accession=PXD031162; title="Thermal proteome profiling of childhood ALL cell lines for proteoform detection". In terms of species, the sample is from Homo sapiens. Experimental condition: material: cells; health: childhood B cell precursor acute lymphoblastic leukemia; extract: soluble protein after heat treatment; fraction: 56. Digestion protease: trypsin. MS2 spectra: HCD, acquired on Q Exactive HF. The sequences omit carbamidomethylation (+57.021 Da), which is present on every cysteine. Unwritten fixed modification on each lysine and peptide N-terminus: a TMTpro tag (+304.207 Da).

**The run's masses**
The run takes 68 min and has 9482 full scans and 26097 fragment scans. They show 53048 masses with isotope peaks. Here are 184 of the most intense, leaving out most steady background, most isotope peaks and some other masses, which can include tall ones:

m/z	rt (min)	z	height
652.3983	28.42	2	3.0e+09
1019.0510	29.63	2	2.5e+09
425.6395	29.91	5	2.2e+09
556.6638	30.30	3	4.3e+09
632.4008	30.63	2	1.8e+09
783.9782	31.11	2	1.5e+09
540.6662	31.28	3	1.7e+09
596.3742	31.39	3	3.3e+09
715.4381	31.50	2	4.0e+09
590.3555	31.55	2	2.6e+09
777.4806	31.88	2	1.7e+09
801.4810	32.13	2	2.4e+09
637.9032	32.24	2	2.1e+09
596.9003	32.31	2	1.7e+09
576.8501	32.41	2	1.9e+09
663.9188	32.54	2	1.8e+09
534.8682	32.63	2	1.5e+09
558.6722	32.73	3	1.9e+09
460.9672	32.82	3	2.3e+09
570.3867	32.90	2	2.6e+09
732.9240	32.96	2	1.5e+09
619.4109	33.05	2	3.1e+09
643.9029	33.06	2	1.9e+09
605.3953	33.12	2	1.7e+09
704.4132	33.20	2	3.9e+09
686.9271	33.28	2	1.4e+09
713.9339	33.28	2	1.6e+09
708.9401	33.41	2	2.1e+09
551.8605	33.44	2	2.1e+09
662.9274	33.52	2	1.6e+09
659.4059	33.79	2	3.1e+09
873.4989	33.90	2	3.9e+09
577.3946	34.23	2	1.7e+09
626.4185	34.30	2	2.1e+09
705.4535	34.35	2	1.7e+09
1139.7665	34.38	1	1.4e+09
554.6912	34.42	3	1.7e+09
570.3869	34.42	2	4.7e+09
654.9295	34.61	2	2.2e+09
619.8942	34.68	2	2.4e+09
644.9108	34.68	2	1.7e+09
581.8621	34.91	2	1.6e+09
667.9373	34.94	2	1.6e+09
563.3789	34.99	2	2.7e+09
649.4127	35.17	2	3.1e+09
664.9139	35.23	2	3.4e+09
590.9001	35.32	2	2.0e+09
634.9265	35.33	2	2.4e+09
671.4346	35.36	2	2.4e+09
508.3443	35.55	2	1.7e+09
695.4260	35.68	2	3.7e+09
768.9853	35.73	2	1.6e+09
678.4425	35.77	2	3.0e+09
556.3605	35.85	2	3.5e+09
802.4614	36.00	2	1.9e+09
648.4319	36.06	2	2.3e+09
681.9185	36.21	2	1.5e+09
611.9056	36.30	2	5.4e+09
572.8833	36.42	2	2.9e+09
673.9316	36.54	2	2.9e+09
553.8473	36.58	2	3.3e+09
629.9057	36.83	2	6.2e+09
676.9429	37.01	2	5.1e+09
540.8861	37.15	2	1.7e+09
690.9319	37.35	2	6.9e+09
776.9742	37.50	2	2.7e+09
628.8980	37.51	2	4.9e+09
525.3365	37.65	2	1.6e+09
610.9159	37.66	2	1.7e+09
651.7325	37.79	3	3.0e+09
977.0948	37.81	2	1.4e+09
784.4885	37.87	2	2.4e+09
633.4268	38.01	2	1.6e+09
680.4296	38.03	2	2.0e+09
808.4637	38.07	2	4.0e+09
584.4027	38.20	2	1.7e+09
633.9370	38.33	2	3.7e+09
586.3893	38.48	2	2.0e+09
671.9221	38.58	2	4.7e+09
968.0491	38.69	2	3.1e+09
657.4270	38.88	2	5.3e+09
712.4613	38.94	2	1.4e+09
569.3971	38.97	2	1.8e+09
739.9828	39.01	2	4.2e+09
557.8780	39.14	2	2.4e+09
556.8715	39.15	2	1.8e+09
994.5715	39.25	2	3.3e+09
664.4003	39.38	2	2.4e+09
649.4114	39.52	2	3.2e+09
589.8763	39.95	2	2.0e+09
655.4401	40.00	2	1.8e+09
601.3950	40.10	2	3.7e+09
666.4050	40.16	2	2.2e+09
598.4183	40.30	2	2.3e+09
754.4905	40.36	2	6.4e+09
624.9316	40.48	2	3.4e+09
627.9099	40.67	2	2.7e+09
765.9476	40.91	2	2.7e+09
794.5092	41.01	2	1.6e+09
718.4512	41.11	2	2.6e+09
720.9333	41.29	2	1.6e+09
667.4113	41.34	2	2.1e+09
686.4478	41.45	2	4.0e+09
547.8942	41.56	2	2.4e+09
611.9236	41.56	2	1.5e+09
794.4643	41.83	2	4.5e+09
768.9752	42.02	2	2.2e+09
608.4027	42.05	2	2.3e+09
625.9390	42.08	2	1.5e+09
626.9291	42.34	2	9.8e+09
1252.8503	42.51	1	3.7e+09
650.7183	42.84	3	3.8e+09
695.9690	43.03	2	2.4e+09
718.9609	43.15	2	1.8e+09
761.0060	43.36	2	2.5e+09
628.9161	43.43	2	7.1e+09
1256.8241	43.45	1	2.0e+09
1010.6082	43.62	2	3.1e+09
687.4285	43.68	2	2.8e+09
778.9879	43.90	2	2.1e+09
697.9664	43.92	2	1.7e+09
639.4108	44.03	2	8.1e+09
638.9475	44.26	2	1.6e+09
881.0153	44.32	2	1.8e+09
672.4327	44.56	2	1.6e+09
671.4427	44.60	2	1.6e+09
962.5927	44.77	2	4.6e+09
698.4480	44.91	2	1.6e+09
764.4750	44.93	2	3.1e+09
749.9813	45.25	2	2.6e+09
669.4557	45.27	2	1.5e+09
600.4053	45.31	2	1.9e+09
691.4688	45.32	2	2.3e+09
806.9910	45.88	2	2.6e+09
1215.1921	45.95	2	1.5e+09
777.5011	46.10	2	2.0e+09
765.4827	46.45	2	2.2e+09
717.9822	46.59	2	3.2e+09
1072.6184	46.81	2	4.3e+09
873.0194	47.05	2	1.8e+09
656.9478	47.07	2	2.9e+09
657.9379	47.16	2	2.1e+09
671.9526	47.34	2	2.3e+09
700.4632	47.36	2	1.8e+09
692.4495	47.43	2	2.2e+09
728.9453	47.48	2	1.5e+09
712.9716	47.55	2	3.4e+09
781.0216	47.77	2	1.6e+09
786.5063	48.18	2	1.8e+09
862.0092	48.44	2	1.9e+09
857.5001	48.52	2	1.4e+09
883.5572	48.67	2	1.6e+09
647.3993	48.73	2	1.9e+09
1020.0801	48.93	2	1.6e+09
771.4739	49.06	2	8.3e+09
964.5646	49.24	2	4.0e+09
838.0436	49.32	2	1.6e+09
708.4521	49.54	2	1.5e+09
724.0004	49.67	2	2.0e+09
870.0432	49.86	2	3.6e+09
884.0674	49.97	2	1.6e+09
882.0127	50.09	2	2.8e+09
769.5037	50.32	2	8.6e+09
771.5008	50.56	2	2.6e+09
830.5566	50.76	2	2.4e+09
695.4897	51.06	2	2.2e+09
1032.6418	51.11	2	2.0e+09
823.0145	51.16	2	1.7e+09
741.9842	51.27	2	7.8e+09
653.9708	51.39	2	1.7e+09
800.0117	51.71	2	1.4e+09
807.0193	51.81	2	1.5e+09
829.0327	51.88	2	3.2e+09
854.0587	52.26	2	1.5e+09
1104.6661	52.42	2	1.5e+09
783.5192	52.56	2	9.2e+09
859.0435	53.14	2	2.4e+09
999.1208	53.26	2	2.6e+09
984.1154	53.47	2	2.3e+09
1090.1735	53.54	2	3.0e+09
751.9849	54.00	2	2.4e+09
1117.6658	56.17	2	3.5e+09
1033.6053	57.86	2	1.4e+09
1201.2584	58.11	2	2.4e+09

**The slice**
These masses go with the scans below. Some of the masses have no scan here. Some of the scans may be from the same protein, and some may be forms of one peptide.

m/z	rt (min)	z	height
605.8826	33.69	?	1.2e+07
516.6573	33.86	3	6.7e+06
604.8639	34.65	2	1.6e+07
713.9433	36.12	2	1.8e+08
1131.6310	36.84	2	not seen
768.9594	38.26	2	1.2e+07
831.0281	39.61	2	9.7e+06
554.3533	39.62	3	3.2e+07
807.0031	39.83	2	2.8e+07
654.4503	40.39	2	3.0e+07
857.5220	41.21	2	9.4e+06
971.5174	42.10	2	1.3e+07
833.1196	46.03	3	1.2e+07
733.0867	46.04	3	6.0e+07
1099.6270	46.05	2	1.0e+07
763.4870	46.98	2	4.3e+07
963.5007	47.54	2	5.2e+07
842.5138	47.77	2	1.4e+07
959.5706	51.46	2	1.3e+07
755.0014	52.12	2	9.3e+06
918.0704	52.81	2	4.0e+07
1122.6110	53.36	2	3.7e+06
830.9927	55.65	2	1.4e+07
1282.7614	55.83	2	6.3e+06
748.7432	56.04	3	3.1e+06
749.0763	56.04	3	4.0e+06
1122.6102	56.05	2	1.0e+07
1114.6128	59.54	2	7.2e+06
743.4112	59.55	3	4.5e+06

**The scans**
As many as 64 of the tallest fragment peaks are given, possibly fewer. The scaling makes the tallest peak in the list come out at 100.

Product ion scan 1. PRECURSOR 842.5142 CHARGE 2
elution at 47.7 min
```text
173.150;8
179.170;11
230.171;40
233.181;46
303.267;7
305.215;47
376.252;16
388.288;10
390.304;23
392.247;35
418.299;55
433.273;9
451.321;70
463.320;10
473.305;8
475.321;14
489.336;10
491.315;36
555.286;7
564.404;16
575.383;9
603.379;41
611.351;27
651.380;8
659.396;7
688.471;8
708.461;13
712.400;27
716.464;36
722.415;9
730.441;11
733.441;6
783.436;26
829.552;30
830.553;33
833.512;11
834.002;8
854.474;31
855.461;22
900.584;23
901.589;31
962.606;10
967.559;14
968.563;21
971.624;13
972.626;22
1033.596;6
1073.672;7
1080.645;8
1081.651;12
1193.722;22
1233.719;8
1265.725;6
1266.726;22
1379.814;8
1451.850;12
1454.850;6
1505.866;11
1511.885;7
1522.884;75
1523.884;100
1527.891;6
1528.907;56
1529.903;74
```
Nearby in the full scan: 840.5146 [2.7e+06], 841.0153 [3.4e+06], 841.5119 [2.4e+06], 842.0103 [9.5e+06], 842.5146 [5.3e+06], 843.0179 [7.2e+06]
Top hit: LGQLLAATCK selected as M+1
How sure: almost certain
Assignments:
451.321,y1
418.299,b1
305.215,tag ion
603.379,b3
716.464,b4
830.553,b5 13C
901.589,b6 13C
854.474,y5
829.552,b5
712.400,y3
611.351,y2
783.436,y4
390.304,a1
900.584,b6
1266.726,y9 13C
972.626,b7 13C
968.563,y6 13C
475.321,b2
967.559,y6
971.624,b7
1081.651,y7 13C
575.383,a3
688.471,a4
1080.645,y7
1265.725,y9

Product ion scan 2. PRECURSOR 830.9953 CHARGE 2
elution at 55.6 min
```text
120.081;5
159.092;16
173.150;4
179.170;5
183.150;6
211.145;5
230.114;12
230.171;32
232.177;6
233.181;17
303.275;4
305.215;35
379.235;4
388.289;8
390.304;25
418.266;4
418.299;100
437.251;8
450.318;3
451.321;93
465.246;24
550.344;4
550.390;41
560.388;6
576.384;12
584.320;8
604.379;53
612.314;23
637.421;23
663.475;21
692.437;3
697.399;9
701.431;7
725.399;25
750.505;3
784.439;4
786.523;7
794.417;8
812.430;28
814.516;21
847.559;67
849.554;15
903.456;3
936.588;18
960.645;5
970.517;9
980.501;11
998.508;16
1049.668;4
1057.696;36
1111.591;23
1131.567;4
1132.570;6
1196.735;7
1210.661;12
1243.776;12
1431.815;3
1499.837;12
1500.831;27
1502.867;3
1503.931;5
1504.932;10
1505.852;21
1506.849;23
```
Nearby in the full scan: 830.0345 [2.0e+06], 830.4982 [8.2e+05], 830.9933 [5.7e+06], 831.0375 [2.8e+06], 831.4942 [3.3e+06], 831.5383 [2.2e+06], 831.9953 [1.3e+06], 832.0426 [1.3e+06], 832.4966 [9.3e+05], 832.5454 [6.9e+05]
Top hit: CFLSWLVK
How sure: almost certain
Assignments:
451.321,y1
550.390,y2
305.215,tag ion
812.430,b4
725.399,b3
465.246,b1
1111.591,b6
612.314,b2
663.475,y3
936.588,y5
998.508,b5
159.092,imm. W
849.554,y4
1210.661,b7
980.501,b5-H2O
970.517,a5
697.399,a3
584.320,a2
437.251,a1
794.417,b4-H2O
1196.735,y7
120.081,imm. F
1049.668,y6
784.439,a4

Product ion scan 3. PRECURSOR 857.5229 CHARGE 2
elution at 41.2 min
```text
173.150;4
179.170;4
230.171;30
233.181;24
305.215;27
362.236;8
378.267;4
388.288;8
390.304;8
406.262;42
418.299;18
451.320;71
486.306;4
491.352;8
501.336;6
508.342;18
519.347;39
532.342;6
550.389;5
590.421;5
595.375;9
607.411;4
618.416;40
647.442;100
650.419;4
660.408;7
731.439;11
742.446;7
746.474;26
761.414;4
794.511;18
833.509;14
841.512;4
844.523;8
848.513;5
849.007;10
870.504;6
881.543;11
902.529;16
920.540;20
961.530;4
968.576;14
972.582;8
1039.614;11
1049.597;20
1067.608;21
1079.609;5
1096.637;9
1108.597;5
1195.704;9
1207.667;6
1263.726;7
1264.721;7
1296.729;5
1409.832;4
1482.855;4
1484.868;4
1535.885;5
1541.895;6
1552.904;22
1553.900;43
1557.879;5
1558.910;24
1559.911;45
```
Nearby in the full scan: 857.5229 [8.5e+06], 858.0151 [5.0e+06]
Top hit: TIVQSSFPVK
How sure: almost certain
Assignments:
647.442,y3
451.320,y1
406.262,b1
618.416,b3
519.347,b2
305.215,tag ion
746.474,b4
1067.608,b7
920.540,b6
1049.597,b7-H2O
794.511,y4
902.529,b6-H2O
968.576,y6
833.509,b5
881.543,y5
1039.614,a7
849.007,precursor-NH3^2
1096.637,y7
1195.704,y8
491.352,a2
1264.721,b9 13C
1263.726,b9
501.336,b2-H2O
550.389,y2
590.421,a3
1079.609,y7-NH3
848.513,precursor-H2O^2
378.267,a1

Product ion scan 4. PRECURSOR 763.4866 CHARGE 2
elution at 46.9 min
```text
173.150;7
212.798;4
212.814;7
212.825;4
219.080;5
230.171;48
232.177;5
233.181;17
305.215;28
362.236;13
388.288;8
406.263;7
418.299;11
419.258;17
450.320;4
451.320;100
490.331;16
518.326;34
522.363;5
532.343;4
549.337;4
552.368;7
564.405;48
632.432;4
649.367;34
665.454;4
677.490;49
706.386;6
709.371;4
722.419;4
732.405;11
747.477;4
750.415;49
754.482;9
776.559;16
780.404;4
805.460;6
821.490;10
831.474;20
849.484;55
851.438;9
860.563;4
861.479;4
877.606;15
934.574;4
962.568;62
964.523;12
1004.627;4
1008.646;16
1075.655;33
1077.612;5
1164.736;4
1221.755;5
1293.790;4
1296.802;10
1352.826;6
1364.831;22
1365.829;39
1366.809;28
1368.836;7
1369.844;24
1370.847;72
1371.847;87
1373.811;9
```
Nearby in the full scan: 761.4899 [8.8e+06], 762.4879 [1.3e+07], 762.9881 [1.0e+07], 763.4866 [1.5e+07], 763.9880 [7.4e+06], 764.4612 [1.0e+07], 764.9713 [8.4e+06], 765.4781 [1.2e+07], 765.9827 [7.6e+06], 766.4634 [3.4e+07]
Top hit: GGVMTVLIK
How sure: almost certain
Assignments:
451.320,y1
962.568,b7
849.484,b6
750.415,b5
677.490,y3
564.405,y2
518.326,b3
649.367,b4
1075.655,b8
305.215,tag ion
831.474,b6-H2O
419.258,b2
1008.646,y6
490.331,a3
776.559,y4
877.606,y5
362.236,b1
732.405,b5-H2O
821.490,a6
754.482,precursor-H2O^2
934.574,a7
1164.736,y8
722.419,a5

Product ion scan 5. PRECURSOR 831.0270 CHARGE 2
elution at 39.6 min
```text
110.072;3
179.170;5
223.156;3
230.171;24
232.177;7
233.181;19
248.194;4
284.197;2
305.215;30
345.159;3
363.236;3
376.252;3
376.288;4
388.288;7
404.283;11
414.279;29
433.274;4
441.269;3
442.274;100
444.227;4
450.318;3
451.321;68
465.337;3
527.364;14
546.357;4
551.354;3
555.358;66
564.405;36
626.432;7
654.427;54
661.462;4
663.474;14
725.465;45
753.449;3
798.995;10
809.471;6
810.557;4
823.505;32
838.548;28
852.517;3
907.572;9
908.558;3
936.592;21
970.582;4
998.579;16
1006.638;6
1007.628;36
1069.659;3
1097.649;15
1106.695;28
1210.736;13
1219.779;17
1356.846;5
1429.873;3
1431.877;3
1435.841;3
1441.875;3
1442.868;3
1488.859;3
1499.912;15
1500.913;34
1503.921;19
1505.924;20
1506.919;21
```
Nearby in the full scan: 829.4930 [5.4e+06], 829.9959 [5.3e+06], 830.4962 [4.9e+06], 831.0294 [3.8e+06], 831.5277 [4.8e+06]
Top hit: HIVALCVLK
How sure: almost certain
Assignments:
442.274,b1
451.321,y1
555.358,b2
654.427,b3
725.465,b4
1007.628,y6
564.405,y2
823.505,y4
305.215,tag ion
414.279,a1
838.548,b5
1106.695,y7
936.592,y5
1219.779,y8
998.579,b6
1097.649,b7
663.474,y3
527.364,a2
1210.736,b8
626.432,a3
810.557,a5
444.227,internal VALC
970.582,a6
110.072,imm. H
345.159,internal ALC
1069.659,a7
363.236,b4^2
284.197,internal IVA

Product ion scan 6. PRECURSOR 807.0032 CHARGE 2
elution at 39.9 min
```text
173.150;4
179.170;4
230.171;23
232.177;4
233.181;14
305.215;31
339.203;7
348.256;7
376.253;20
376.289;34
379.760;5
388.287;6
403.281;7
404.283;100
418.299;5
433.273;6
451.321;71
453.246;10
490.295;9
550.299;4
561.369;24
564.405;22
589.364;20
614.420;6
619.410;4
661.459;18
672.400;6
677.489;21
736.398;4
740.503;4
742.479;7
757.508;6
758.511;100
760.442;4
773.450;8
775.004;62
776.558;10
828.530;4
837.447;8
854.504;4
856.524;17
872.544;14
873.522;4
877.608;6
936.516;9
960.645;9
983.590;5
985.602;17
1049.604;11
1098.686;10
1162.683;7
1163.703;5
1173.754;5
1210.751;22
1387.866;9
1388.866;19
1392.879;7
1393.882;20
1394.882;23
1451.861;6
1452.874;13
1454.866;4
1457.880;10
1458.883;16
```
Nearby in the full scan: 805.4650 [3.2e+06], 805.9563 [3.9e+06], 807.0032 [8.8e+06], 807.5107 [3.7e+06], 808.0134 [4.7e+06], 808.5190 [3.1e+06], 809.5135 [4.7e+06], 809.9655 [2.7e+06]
Against scan 4, this peptide measures about 87.03 Da heavier. Shared peaks include that scan's y1, y2, y3, y4 and y5. Shifted by that mass: scan 4's b4 to 736.398 (b5 here), b5 to 837.447 (b6 here), b6 to 936.516 (b7 here), b7 to 1049.604 (b8 here), b8 to 1162.683 (b9 here).
Top hit: AGGVM(ox)TVLIK
How sure: almost certain
Assignments:
451.321,y1
775.004,precursor-CH4SO^2
305.215,tag ion
561.369,a4
564.405,y2
677.489,y3
376.253,b1
589.364,b4
985.602,b8-CH4SO
1049.604,b8
1098.686,b9-CH4SO
776.558,y4
490.295,b3
936.516,b7
960.645,y6-CH4SO
837.447,b6
773.450,b6-CH4SO
1162.683,b9
348.256,a1
433.273,b2
672.400,b5-CH4SO
877.608,y5
1163.703,y8-NH3
1173.754,y9-CH4SO
736.398,b5

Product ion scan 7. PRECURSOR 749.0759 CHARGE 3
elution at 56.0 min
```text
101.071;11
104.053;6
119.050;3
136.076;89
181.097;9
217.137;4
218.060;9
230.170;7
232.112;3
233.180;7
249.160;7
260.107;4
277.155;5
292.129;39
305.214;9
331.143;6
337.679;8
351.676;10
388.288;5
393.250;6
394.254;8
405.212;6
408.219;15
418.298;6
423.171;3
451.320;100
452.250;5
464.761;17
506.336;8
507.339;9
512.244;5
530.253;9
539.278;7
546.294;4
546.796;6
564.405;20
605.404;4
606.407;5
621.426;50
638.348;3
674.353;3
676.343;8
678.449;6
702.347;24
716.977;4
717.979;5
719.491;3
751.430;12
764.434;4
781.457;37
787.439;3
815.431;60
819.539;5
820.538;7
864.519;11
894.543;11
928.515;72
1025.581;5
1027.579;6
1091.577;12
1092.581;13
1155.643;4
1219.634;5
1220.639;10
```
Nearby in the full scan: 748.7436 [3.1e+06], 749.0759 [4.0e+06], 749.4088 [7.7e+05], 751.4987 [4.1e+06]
Top hit: M(ox)SYLLYQMLCGIK selected as M+1
How sure: almost certain
Assignments:
451.320,y1
136.076,imm. Y
928.515,b5
815.431,b4
621.426,y3
292.129,internal YQ
781.457,y4
702.347,b3
564.405,y2
1092.581,b6 13C
1091.577,b6
751.430,b4-CH4SO
864.519,b5-CH4SO
101.071,imm. Q
894.543,y5
1220.639,b7 13C
305.214,tag ion
218.060,internal CG
539.278,b2
249.160,internal YL-CO
104.053,imm. M
331.143,internal LCG
1027.579,b6-CH4SO
405.212,internal LYQ
277.155,internal YL
1219.634,b7
1025.581,y6
452.250,b1
1155.643,b7-CH4SO
764.434,y4-NH3
260.107,internal QM
787.439,a4
638.348,b3-CH4SO
232.112,internal QM-CO
423.171,internal YQM
674.353,a3

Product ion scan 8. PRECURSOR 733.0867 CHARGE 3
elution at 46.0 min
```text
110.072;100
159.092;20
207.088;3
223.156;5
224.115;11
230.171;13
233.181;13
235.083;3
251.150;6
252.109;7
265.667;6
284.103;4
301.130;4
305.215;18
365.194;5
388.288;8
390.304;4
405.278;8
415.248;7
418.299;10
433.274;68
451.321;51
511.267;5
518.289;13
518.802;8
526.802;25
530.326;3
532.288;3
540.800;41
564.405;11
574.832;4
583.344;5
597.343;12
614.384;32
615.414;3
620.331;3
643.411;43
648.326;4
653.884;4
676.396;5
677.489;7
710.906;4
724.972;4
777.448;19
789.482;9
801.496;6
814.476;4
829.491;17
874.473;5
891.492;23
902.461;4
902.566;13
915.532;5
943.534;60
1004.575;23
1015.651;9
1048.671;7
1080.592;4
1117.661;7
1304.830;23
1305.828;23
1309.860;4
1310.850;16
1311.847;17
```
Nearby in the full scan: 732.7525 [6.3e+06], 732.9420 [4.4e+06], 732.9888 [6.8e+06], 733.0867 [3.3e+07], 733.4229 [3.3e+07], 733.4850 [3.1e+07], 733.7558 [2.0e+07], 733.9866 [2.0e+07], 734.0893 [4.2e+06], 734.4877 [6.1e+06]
Top hit: QPLWNHLLNYYK
How sure: almost certain
Assignments:
110.072,imm. H
433.274,b1
943.534,b5
451.321,y1
643.411,b3
540.800,b6^2
614.384,y2
1004.575,y5
891.492,y4
159.092,imm. W
777.448,y3
305.215,tag ion
829.491,b4
597.343,b7^2
224.115,internal NH-CO
405.278,a1
252.109,internal NH
1117.661,y6
251.150,internal HL
801.496,a4
511.267,internal PLWN
223.156,internal HL-CO
365.194,internal NHL
915.532,a5
301.130,internal WN
653.884,b8^2
710.906,b9^2
648.326,internal PLWNH
1080.592,b6
532.288,b6-NH3^2
615.414,a3
530.326,b2

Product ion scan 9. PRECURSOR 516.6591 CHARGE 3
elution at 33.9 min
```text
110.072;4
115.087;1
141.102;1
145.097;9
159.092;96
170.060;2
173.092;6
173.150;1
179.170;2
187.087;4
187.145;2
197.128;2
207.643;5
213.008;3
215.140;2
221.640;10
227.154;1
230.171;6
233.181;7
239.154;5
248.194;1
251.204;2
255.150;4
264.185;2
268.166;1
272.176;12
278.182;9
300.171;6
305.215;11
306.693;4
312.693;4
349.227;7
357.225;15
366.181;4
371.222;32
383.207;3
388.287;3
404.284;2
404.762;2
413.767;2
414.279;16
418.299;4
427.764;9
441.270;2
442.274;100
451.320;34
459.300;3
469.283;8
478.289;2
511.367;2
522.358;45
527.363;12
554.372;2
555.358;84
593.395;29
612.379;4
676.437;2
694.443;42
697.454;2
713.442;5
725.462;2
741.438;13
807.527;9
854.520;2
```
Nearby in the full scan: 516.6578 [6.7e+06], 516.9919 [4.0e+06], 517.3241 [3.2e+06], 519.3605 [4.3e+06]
Top hit: HIWITAAK
How sure: almost certain
Assignments:
442.274,b1
159.092,imm. W
555.358,b2
522.358,y2
694.443,y4
451.320,y1
371.222,b3^2
593.395,y3
414.279,a1
741.438,b3
272.176,internal IW-CO
527.363,a2
305.215,tag ion
221.640,b1^2
427.764,b4^2
807.527,y5
278.182,b2^2
145.097,internal TA-CO
469.283,b5-H2O^2
173.092,internal TA
300.171,internal IW
713.442,a3
110.072,imm. H
215.140,internal IT
197.128,internal IT-H2O
187.145,internal IT-CO
676.437,y4-H2O
854.520,b4
478.289,b5^2

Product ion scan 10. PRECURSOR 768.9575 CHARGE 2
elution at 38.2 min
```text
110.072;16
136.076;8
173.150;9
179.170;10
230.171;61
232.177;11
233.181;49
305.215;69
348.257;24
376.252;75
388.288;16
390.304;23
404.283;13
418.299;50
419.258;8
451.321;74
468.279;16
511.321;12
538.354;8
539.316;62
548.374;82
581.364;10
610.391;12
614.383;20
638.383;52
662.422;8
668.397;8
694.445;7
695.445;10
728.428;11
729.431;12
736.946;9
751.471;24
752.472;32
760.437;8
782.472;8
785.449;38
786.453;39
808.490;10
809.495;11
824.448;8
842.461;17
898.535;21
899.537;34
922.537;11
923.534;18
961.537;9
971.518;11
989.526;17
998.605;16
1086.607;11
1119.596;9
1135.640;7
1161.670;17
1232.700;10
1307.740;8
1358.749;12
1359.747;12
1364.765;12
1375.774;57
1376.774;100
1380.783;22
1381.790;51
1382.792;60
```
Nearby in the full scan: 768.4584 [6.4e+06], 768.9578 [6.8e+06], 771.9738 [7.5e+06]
Top hit: IYSSSFPK
How sure: highly likely
Assignments:
548.374,y2
451.321,y1
305.215,tag ion
418.299,b1
390.304,a1
842.461,b5
989.526,b6
971.518,b6-H2O
581.364,b2
695.445,y3
1119.596,y7
961.537,a6
668.397,b3
136.076,imm. Y
760.437,precursor-NH3^2
824.448,b5-H2O
782.472,y4

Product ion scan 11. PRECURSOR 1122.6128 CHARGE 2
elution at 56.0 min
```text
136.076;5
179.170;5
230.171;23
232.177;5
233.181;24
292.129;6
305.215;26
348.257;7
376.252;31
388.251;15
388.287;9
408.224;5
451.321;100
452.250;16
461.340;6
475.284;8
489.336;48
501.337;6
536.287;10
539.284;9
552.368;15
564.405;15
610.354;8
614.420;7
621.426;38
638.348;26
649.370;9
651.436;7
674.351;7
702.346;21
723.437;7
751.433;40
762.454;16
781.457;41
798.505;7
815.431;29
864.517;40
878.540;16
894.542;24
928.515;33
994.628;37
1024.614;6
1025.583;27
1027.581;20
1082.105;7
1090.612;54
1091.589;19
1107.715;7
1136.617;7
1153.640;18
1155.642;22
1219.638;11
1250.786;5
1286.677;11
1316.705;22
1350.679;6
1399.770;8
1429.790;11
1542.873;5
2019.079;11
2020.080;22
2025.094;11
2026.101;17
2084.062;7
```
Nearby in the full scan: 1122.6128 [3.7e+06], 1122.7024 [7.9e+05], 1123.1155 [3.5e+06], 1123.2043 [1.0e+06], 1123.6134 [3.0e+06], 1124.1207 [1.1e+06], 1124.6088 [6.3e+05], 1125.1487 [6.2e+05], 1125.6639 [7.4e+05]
Top hit: M(ox)SYLLYQMLCGIK
How sure: almost certain
Assignments:
451.321,y1
1090.612,precursor-CH4SO^2
781.457,y4
864.517,b5-CH4SO
751.433,b4-CH4SO
621.426,y3
928.515,b5
815.431,b4
1025.583,y6
305.215,tag ion
638.348,b3-CH4SO
894.542,y5
1155.642,b7-CH4SO
1316.705,y8
702.346,b3
1027.581,b6-CH4SO
1091.589,b6
1153.640,y7
452.250,b1
564.405,y2
1429.790,y9
1286.677,b8-CH4SO
1219.638,b7
539.284,b2
475.284,b2-CH4SO
1399.770,b9-CH4SO
674.351,a3
1136.617,y7-NH3
292.129,internal YQ
1350.679,b8
136.076,imm. Y
1542.873,y10

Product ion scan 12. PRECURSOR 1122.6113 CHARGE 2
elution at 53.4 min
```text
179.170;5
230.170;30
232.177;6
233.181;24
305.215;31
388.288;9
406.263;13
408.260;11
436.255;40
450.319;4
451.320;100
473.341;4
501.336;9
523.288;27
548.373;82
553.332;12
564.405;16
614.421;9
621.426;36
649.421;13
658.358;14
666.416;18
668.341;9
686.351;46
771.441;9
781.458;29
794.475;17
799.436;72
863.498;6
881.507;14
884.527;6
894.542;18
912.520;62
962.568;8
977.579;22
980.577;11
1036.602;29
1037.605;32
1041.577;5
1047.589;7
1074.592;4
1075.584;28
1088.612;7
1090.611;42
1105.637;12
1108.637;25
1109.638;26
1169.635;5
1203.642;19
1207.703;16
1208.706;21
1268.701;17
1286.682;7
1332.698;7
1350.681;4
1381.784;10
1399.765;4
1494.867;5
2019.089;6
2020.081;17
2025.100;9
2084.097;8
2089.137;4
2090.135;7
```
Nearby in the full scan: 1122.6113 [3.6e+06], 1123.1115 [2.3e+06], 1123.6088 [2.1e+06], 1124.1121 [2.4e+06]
The same precursor as scan 11, but 3 min earlier. A modification may sit on another residue here, which would move the fragments between the two sites. Recurring here: scan 11's b8, y1, y2, y3, y4 and y5.
Top hit: MSYLLYQM(ox)LCGIK
How sure: almost certain
Assignments:
451.320,y1
799.436,b4
912.520,b5
686.351,b3
1090.611,precursor-CH4SO^2
436.255,b1
621.426,y3
305.215,tag ion
781.458,y4
1075.584,b6
523.288,b2
977.579,y6-CH4SO
1203.642,b7
894.542,y5
1268.701,y8-CH4SO
564.405,y2
658.358,a3
1105.637,y7-CH4SO
408.260,a1
1381.784,y9-CH4SO
668.341,b3-H2O
771.441,a4
1047.589,a6
1332.698,y8
1286.682,b8-CH4SO
884.527,a5
1169.635,y7
1041.577,y6
1494.867,y10-CH4SO
1399.765,b9-CH4SO
1350.681,b8

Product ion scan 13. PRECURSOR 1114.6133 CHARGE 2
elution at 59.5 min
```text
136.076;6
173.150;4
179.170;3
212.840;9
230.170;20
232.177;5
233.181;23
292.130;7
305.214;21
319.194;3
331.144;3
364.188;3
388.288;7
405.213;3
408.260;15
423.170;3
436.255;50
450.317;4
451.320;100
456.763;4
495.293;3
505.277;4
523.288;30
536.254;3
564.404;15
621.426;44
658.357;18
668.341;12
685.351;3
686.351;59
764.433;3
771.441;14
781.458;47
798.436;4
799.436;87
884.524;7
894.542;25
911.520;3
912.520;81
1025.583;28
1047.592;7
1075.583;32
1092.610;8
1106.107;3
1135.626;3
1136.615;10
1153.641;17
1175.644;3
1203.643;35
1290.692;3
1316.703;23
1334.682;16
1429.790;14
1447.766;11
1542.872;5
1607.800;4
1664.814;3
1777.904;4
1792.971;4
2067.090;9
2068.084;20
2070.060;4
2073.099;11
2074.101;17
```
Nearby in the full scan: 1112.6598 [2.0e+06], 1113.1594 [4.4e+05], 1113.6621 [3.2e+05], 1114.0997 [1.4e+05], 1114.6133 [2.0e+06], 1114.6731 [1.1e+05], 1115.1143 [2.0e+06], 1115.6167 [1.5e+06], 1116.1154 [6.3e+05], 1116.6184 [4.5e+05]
Compared with scan 12, the neutral mass is about 16.00 Da lighter. The peaks in common include scan 12's b5, b6, b7, y1, y2, y3, y4 and y5. Moved by the same mass: scan 12's b8 to 1334.682, y6 to 1025.583, y7 to 1153.641, y8 to 1316.703.
Top hit: MSYLLYQMLCGIK
How sure: almost certain
Assignments:
451.320,y1
799.436,b4
912.520,b5
686.351,b3
436.255,b1
781.458,y4
621.426,y3
1203.643,b7
1075.583,b6
523.288,b2
1025.583,y6
894.542,y5
1316.703,y8
305.214,tag ion
658.357,a3
1153.641,y7
1334.682,b8
408.260,a1
564.404,y2
771.441,a4
1429.790,y9
668.341,b3-H2O
1447.766,b9
1136.615,y7-NH3
884.524,a5
1047.592,a6
292.130,internal YQ
136.076,imm. Y
1542.872,y10
505.277,b2-H2O
1792.971,y12
1607.800,b10
1777.904,b12
1106.107,precursor-NH3^2
1664.814,b11
364.188,internal SYL
764.433,y4-NH3
1175.644,a7
405.213,internal LYQ
536.254,internal LYQM
331.144,internal LCG
495.293,a2
423.170,internal YQM

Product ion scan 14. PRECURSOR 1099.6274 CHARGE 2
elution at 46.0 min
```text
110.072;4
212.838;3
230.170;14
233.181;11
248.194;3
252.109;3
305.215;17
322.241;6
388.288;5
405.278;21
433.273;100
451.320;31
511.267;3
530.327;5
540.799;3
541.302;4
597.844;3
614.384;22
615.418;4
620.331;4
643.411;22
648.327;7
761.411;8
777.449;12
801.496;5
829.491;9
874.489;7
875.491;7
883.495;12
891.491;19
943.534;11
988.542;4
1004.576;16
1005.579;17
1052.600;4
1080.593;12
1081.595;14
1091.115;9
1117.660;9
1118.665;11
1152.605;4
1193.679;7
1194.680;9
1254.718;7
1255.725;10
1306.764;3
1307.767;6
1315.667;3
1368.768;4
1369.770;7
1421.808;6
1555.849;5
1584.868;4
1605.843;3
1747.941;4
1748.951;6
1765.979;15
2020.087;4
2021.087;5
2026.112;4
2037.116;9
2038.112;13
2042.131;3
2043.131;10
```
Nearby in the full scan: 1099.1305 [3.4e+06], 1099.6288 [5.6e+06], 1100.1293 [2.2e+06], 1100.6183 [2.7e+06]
Top hit: QPLWNHLLNYYK selected as M+1
How sure: almost certain
Assignments:
433.273,b1
451.320,y1
614.384,y2
643.411,b3
405.278,a1
891.491,y4
1005.579,y5 13C
305.215,tag ion
1004.576,y5
1081.595,b6 13C
777.449,y3
1080.593,b6
1118.665,y6 13C
943.534,b5
1255.725,y7 13C
829.491,b4
1194.680,b7 13C
1117.660,y6
761.411,internal PLWNHL
648.327,internal PLWNH
1369.770,y8 13C
1254.718,y7
1193.679,b7
1307.767,b8 13C
1748.951,y11-NH3 13C
801.496,a4
530.327,b2
1747.941,y11-NH3
1052.600,a6
541.302,b6^2 13C
110.072,imm. H
615.418,a3
1368.768,y8
511.267,internal PLWN
1306.764,b8
540.799,b6^2
252.109,internal NH

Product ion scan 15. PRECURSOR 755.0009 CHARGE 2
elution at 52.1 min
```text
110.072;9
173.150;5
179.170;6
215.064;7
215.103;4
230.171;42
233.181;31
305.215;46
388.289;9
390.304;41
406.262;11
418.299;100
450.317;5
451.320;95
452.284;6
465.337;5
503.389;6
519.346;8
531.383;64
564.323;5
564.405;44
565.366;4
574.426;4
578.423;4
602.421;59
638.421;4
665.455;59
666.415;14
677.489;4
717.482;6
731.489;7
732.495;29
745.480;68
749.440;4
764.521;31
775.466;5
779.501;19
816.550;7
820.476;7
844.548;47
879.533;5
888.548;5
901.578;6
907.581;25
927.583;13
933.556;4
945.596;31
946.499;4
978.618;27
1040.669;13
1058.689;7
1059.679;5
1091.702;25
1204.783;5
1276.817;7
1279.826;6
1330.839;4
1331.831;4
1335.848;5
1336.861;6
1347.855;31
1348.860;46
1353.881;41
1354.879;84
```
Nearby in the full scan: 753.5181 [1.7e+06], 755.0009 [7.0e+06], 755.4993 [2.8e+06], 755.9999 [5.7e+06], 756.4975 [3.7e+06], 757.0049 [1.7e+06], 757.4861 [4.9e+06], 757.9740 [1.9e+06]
Top hit: LLAE(me)VTLK
How sure: highly likely
Assignments:
418.299,b1
451.320,y1
745.480,b4
531.383,b2
602.421,b3
665.455,y3
844.548,b5
305.215,tag ion
564.405,y2
390.304,a1
764.521,y4
945.596,b6
978.618,y6
907.581,y5
1091.702,y7
1040.669,b7-H2O
927.583,b6-H2O
1058.689,b7
816.550,a5
717.482,a4
503.389,a2
215.103,internal AE(me)
574.426,a3

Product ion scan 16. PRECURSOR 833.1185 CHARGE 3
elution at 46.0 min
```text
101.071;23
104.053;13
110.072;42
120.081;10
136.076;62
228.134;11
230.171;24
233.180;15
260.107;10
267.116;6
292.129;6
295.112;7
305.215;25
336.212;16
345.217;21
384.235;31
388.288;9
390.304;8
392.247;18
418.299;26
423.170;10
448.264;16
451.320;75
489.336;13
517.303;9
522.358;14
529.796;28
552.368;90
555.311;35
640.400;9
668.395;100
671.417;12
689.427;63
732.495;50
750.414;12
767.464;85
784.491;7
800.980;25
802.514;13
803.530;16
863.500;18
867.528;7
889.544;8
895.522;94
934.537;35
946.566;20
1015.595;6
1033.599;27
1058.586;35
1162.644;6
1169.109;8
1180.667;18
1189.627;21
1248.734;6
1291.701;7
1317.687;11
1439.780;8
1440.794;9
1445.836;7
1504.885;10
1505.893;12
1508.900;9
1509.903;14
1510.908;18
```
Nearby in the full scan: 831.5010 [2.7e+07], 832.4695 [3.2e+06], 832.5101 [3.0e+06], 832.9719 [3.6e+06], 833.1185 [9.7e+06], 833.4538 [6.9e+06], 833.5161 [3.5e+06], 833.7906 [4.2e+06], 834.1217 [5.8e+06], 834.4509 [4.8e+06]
Top hit: SYLVQYMQFSGSLHTK
How sure: almost certain
Assignments:
668.395,b3
895.522,b5
552.368,y2
767.464,b4
451.320,y1
689.427,y3
136.076,imm. Y
110.072,imm. H
555.311,b2
1058.586,b6
1033.599,y7
305.215,tag ion
101.071,imm. Q
1189.627,b7
345.217,y3^2
946.566,y6
1180.667,y8
392.247,b1
336.212,y3-H2O^2
802.514,y4
104.053,imm. M
671.417,y3-H2O
228.134,internal VQ
1317.687,b8
260.107,internal MQ
423.170,internal QYM
120.081,imm. F
640.400,a3
517.303,y7^2
889.544,y5
1291.701,y9-NH3
295.112,internal YM
867.528,a5
292.129,internal QY
1015.595,y7-H2O
267.116,internal YM-CO

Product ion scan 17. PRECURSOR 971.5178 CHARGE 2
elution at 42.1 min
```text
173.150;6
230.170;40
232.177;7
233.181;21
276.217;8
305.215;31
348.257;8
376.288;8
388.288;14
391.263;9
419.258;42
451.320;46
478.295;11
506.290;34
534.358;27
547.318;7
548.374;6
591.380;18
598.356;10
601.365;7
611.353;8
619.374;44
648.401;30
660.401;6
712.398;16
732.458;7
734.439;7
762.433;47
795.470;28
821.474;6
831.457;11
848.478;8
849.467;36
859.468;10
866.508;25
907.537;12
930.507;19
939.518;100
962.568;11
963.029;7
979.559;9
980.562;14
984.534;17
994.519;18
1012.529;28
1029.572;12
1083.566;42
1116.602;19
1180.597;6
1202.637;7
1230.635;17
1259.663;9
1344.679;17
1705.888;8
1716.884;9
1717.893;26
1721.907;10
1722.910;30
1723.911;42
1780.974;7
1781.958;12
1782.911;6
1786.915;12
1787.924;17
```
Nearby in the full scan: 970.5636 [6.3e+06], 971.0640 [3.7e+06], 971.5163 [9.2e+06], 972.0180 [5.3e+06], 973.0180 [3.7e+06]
Top hit: NSLE(me)SYAFNM(ox)K
How sure: highly likely
Assignments:
939.518,precursor-CH4SO^2
762.433,b4
451.320,y1
619.374,b3
419.258,b1
1083.566,b7
849.467,b5
506.290,b2
305.215,tag ion
648.401,y3-CH4SO
1012.529,b6
795.470,y4-CH4SO
534.358,y2-CH4SO
866.508,y5-CH4SO
1116.602,y7-CH4SO
930.507,y5
591.380,a3
994.519,b6-H2O
984.534,a6
1344.679,b9
1230.635,b8
712.398,y3
1029.572,y6-CH4SO
831.457,b5-H2O
478.295,a2
859.468,y4
598.356,y2
1259.663,y8-CH4SO
391.263,a1
734.439,a4
1202.637,a8
601.365,b3-H2O
821.474,a5
1180.597,y7

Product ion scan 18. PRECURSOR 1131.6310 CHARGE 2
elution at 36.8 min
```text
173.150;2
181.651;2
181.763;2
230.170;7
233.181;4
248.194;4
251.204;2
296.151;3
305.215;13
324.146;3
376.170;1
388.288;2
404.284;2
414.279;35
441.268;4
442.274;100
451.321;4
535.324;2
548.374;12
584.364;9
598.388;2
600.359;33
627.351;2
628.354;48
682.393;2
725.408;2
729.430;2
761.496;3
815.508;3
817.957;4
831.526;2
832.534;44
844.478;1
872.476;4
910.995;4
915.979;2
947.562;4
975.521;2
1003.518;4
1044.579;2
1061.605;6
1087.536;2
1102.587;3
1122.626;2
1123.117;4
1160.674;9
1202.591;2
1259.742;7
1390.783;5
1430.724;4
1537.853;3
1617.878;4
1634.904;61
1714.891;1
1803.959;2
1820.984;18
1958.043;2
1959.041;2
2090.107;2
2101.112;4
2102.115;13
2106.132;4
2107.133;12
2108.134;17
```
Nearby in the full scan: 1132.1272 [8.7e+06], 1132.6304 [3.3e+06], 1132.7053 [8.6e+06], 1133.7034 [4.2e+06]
Top hit: HWPFMVVNDAGRPK
How sure: almost certain
Assignments:
442.274,b1
1634.904,y12
628.354,b2
832.534,y5
414.279,a1
600.359,a2
1820.984,y13
305.215,tag ion
548.374,y2
1160.674,y8
1259.742,y9
1061.605,y7
1390.783,y10
910.995,y13^2
1617.878,y12-NH3
1123.117,precursor-NH3^2
1003.518,b5
1430.724,b9
451.321,y1
872.476,b4
947.562,y6
817.957,y12^2
1537.853,y11
815.508,y5-NH3
1102.587,b6
761.496,y4
725.408,b3
1803.959,y13-NH3
1044.579,y7-NH3
1122.626,precursor-H2O^2
975.521,a5
376.170,internal PFM
844.478,a4
1714.891,b12

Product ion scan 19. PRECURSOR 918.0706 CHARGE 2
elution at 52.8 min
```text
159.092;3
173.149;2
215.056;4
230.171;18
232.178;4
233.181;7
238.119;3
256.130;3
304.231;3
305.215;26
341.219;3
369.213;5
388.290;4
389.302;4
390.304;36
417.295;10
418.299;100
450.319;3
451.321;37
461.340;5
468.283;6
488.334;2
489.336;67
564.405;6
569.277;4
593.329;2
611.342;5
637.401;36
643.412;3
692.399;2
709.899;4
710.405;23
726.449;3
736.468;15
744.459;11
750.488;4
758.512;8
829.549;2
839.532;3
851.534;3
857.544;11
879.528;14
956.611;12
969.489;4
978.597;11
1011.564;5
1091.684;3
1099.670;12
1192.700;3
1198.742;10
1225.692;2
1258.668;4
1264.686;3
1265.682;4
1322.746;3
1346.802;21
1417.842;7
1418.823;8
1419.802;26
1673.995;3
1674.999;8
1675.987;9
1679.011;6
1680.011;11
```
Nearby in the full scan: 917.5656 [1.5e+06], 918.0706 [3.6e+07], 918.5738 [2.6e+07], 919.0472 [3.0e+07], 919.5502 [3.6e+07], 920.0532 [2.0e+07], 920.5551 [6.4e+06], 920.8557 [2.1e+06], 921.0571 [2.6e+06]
Top hit: LAPGTIVE(me)VWK
How sure: highly likely
Assignments:
418.299,b1
489.336,b2
451.321,y1
637.401,y2
390.304,a1
305.215,tag ion
1346.802,y9
736.468,y3
879.528,y4
1099.670,b8
956.611,b7
857.544,b6
744.459,b5
978.597,y5
1198.742,b9
1417.842,y10
468.283,internal PGTIV
611.342,internal PGTIVE(me)
369.213,internal PGTI
461.340,a2
256.130,internal PGT
159.092,imm. W
1091.684,y6
839.532,b6-H2O
643.412,b4
726.449,b5-H2O
238.119,internal PGT-H2O
829.549,a6

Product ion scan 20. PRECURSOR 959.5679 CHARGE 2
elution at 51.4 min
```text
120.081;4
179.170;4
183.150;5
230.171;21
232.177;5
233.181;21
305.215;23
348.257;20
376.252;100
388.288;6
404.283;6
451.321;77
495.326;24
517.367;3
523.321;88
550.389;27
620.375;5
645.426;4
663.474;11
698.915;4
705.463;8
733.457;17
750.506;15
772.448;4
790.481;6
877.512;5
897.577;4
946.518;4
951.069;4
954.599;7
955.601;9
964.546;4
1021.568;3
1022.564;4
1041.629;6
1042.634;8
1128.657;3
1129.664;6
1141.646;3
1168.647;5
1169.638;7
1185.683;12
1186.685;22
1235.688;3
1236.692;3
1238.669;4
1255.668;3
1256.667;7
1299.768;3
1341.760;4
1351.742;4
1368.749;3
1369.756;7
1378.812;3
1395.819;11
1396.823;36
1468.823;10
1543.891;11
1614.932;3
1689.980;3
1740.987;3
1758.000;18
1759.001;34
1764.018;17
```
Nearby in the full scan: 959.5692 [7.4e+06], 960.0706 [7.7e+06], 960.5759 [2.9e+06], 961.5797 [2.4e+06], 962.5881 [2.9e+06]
Top hit: AFPIGSSGFSLVK
How sure: almost certain
Assignments:
376.252,b1
523.321,b2
451.321,y1
550.389,y2
495.326,a2
305.215,tag ion
348.257,a1
733.457,b4
750.506,y4
1185.683,y9
663.474,y3
1395.819,y11
705.463,a4
1042.634,y7 13C
954.599,y6
1041.629,y7
790.481,b5
620.375,b3
877.512,b6
897.577,y5
120.081,imm. F
964.546,b7
1128.657,y8
1021.568,b8
1368.749,b11
1255.668,b10

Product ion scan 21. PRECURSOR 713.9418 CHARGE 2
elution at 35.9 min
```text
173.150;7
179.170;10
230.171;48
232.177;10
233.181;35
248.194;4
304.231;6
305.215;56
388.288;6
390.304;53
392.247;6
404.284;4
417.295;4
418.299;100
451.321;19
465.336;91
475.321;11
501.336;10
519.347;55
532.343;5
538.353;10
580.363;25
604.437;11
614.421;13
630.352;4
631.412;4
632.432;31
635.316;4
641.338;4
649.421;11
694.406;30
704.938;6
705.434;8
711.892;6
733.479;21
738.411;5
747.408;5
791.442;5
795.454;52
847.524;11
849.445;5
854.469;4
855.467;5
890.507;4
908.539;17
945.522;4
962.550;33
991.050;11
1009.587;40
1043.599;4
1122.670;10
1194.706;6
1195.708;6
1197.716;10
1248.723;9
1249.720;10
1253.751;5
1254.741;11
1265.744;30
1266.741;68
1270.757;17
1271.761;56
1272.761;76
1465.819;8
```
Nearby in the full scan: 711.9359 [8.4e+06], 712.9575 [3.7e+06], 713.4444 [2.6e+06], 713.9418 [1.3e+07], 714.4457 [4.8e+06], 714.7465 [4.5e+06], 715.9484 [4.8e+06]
Top hit: unassigned

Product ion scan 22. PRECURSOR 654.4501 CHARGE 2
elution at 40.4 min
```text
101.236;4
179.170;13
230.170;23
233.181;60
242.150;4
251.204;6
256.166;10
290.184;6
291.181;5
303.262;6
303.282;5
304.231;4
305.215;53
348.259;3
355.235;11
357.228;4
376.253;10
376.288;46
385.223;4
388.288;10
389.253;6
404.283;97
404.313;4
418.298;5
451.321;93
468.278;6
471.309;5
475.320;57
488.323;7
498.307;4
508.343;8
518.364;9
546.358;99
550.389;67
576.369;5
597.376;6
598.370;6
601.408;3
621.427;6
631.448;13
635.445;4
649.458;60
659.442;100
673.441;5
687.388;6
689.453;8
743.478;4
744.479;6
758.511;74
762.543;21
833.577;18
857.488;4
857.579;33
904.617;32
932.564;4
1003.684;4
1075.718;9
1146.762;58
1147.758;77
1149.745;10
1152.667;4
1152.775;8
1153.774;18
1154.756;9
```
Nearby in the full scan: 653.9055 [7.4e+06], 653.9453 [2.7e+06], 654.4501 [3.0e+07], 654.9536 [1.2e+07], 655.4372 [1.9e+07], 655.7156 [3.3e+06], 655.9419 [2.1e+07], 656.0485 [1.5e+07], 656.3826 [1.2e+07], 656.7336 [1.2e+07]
Top hit: VAAIVVK
How sure: almost certain
Assignments:
659.442,b4
546.358,b3
404.283,b1
451.321,y1
758.511,b5
550.389,y2
649.458,y3
475.320,b2
305.215,tag ion
376.288,a1
857.579,b6
904.617,y6
762.543,y4
833.577,y5
631.448,y3-H2O
355.235,internal AAIV
256.166,internal AAI
518.364,a3

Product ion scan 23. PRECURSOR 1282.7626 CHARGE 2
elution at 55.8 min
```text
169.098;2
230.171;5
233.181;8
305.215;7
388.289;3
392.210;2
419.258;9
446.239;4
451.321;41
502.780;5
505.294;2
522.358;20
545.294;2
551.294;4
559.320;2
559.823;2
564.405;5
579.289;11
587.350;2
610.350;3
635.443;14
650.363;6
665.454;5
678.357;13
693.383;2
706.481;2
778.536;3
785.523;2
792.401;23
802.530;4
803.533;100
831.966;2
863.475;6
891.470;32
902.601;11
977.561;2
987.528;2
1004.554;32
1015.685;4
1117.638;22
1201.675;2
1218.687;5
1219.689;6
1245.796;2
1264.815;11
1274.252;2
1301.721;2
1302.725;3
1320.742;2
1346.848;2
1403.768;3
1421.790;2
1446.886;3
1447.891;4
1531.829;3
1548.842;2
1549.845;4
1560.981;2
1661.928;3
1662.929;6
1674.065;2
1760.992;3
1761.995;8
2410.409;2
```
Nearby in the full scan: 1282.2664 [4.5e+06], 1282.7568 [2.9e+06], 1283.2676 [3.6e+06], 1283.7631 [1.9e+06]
Top hit: NCVNVLITTTQLVPALAK selected as M+1
How sure: highly likely
Assignments:
803.533,y5
451.321,y1
1004.554,b6
891.470,b5
792.401,b4
1117.638,b7
522.358,y2
635.443,y3
678.357,b3
579.289,b2
902.601,y6
419.258,b1
1761.995,b13 13C
305.215,tag ion
863.475,a5
1662.929,b12 13C
650.363,a3
1219.689,b8 13C
1218.687,b8
1447.891,y11 13C
1015.685,y7
1549.845,b11 13C
551.294,a2
1661.928,b12
1446.886,y11
1760.992,b13
1302.725,b9-H2O 13C
706.481,y4
987.528,b6-NH3
169.098,internal PA
1301.721,b9-H2O
1548.842,b11

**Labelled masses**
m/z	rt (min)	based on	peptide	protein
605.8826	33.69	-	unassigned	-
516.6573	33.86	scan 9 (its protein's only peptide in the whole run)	HIWITAAK	PRPF6 (rests on one peptide)
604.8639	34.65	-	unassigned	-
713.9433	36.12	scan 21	unassigned	-
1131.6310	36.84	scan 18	HWPFMVVNDAGRPK	HSPA8
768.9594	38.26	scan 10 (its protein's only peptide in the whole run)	IYSSSFPK	TATDN2 (rests on one peptide)
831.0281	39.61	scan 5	HIVALCVLK	HPRT1
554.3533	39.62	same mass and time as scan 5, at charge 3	HIVALCVLK	HPRT1
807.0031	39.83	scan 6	AGGVM(ox)TVLIK	HSPA8
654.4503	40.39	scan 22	VAAIVVK	TJP2
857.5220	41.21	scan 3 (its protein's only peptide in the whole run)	TIVQSSFPVK	INTS8 (rests on one peptide)
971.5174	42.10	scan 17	NSLE(me)SYAFNM(ox)K	HSPA8
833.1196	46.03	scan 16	SYLVQYMQFSGSLHTK	UPF1
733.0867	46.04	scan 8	QPLWNHLLNYYK	UPF1
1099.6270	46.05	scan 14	QPLWNHLLNYYK selected as M+1	UPF1
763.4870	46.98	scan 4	GGVMTVLIK	HSPA8
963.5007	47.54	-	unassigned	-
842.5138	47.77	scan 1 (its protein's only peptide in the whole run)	LGQLLAATCK selected as M+1	INTS8 (rests on one peptide)
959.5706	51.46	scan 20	AFPIGSSGFSLVK	NUP153
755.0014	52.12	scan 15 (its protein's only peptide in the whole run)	LLAE(me)VTLK	FARSA (rests on one peptide)
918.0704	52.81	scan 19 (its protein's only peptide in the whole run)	LAPGTIVE(me)VWK	HEXB (rests on one peptide)
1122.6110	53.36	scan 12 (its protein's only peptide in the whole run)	MSYLLYQM(ox)LCGIK	MAPK8 (or a close relative) (rests on one peptide)
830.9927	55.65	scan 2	CFLSWLVK	UPF1
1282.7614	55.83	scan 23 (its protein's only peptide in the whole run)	NCVNVLITTTQLVPALAK selected as M+1	EYA3 (rests on one peptide)
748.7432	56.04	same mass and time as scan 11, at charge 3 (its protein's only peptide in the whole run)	M(ox)SYLLYQMLCGIK	MAPK8 (or a close relative) (rests on one peptide)
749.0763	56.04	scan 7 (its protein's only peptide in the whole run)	M(ox)SYLLYQMLCGIK selected as M+1	MAPK8 (or a close relative) (rests on one peptide)
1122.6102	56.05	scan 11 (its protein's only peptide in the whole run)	M(ox)SYLLYQMLCGIK	MAPK8 (or a close relative) (rests on one peptide)
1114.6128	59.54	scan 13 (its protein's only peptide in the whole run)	MSYLLYQMLCGIK	MAPK8 (or a close relative) (rests on one peptide)
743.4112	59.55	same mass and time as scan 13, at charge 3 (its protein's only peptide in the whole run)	MSYLLYQMLCGIK	MAPK8 (or a close relative) (rests on one peptide)

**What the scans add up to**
- Scans 1 and 3: 2 peptides of Integrator complex subunit 8 (INTS8, Q75QN2). These scans cover residues 153-162 and 693-702 of its 995 residues.
- Scans 2, 8, 14 and 16: 3 peptides of Regulator of nonsense transcripts 1 (UPF1, Q92900). These scans cover residues 237-244, 812-827 and 893-904 of its 1129 residues.
- Scans 4, 6, 17 and 18: 4 peptides of Heat shock cognate 71 kDa protein (HSPA8, P11142). These scans cover residues 89-102, 406-415 and 540-550 of its 646 residues.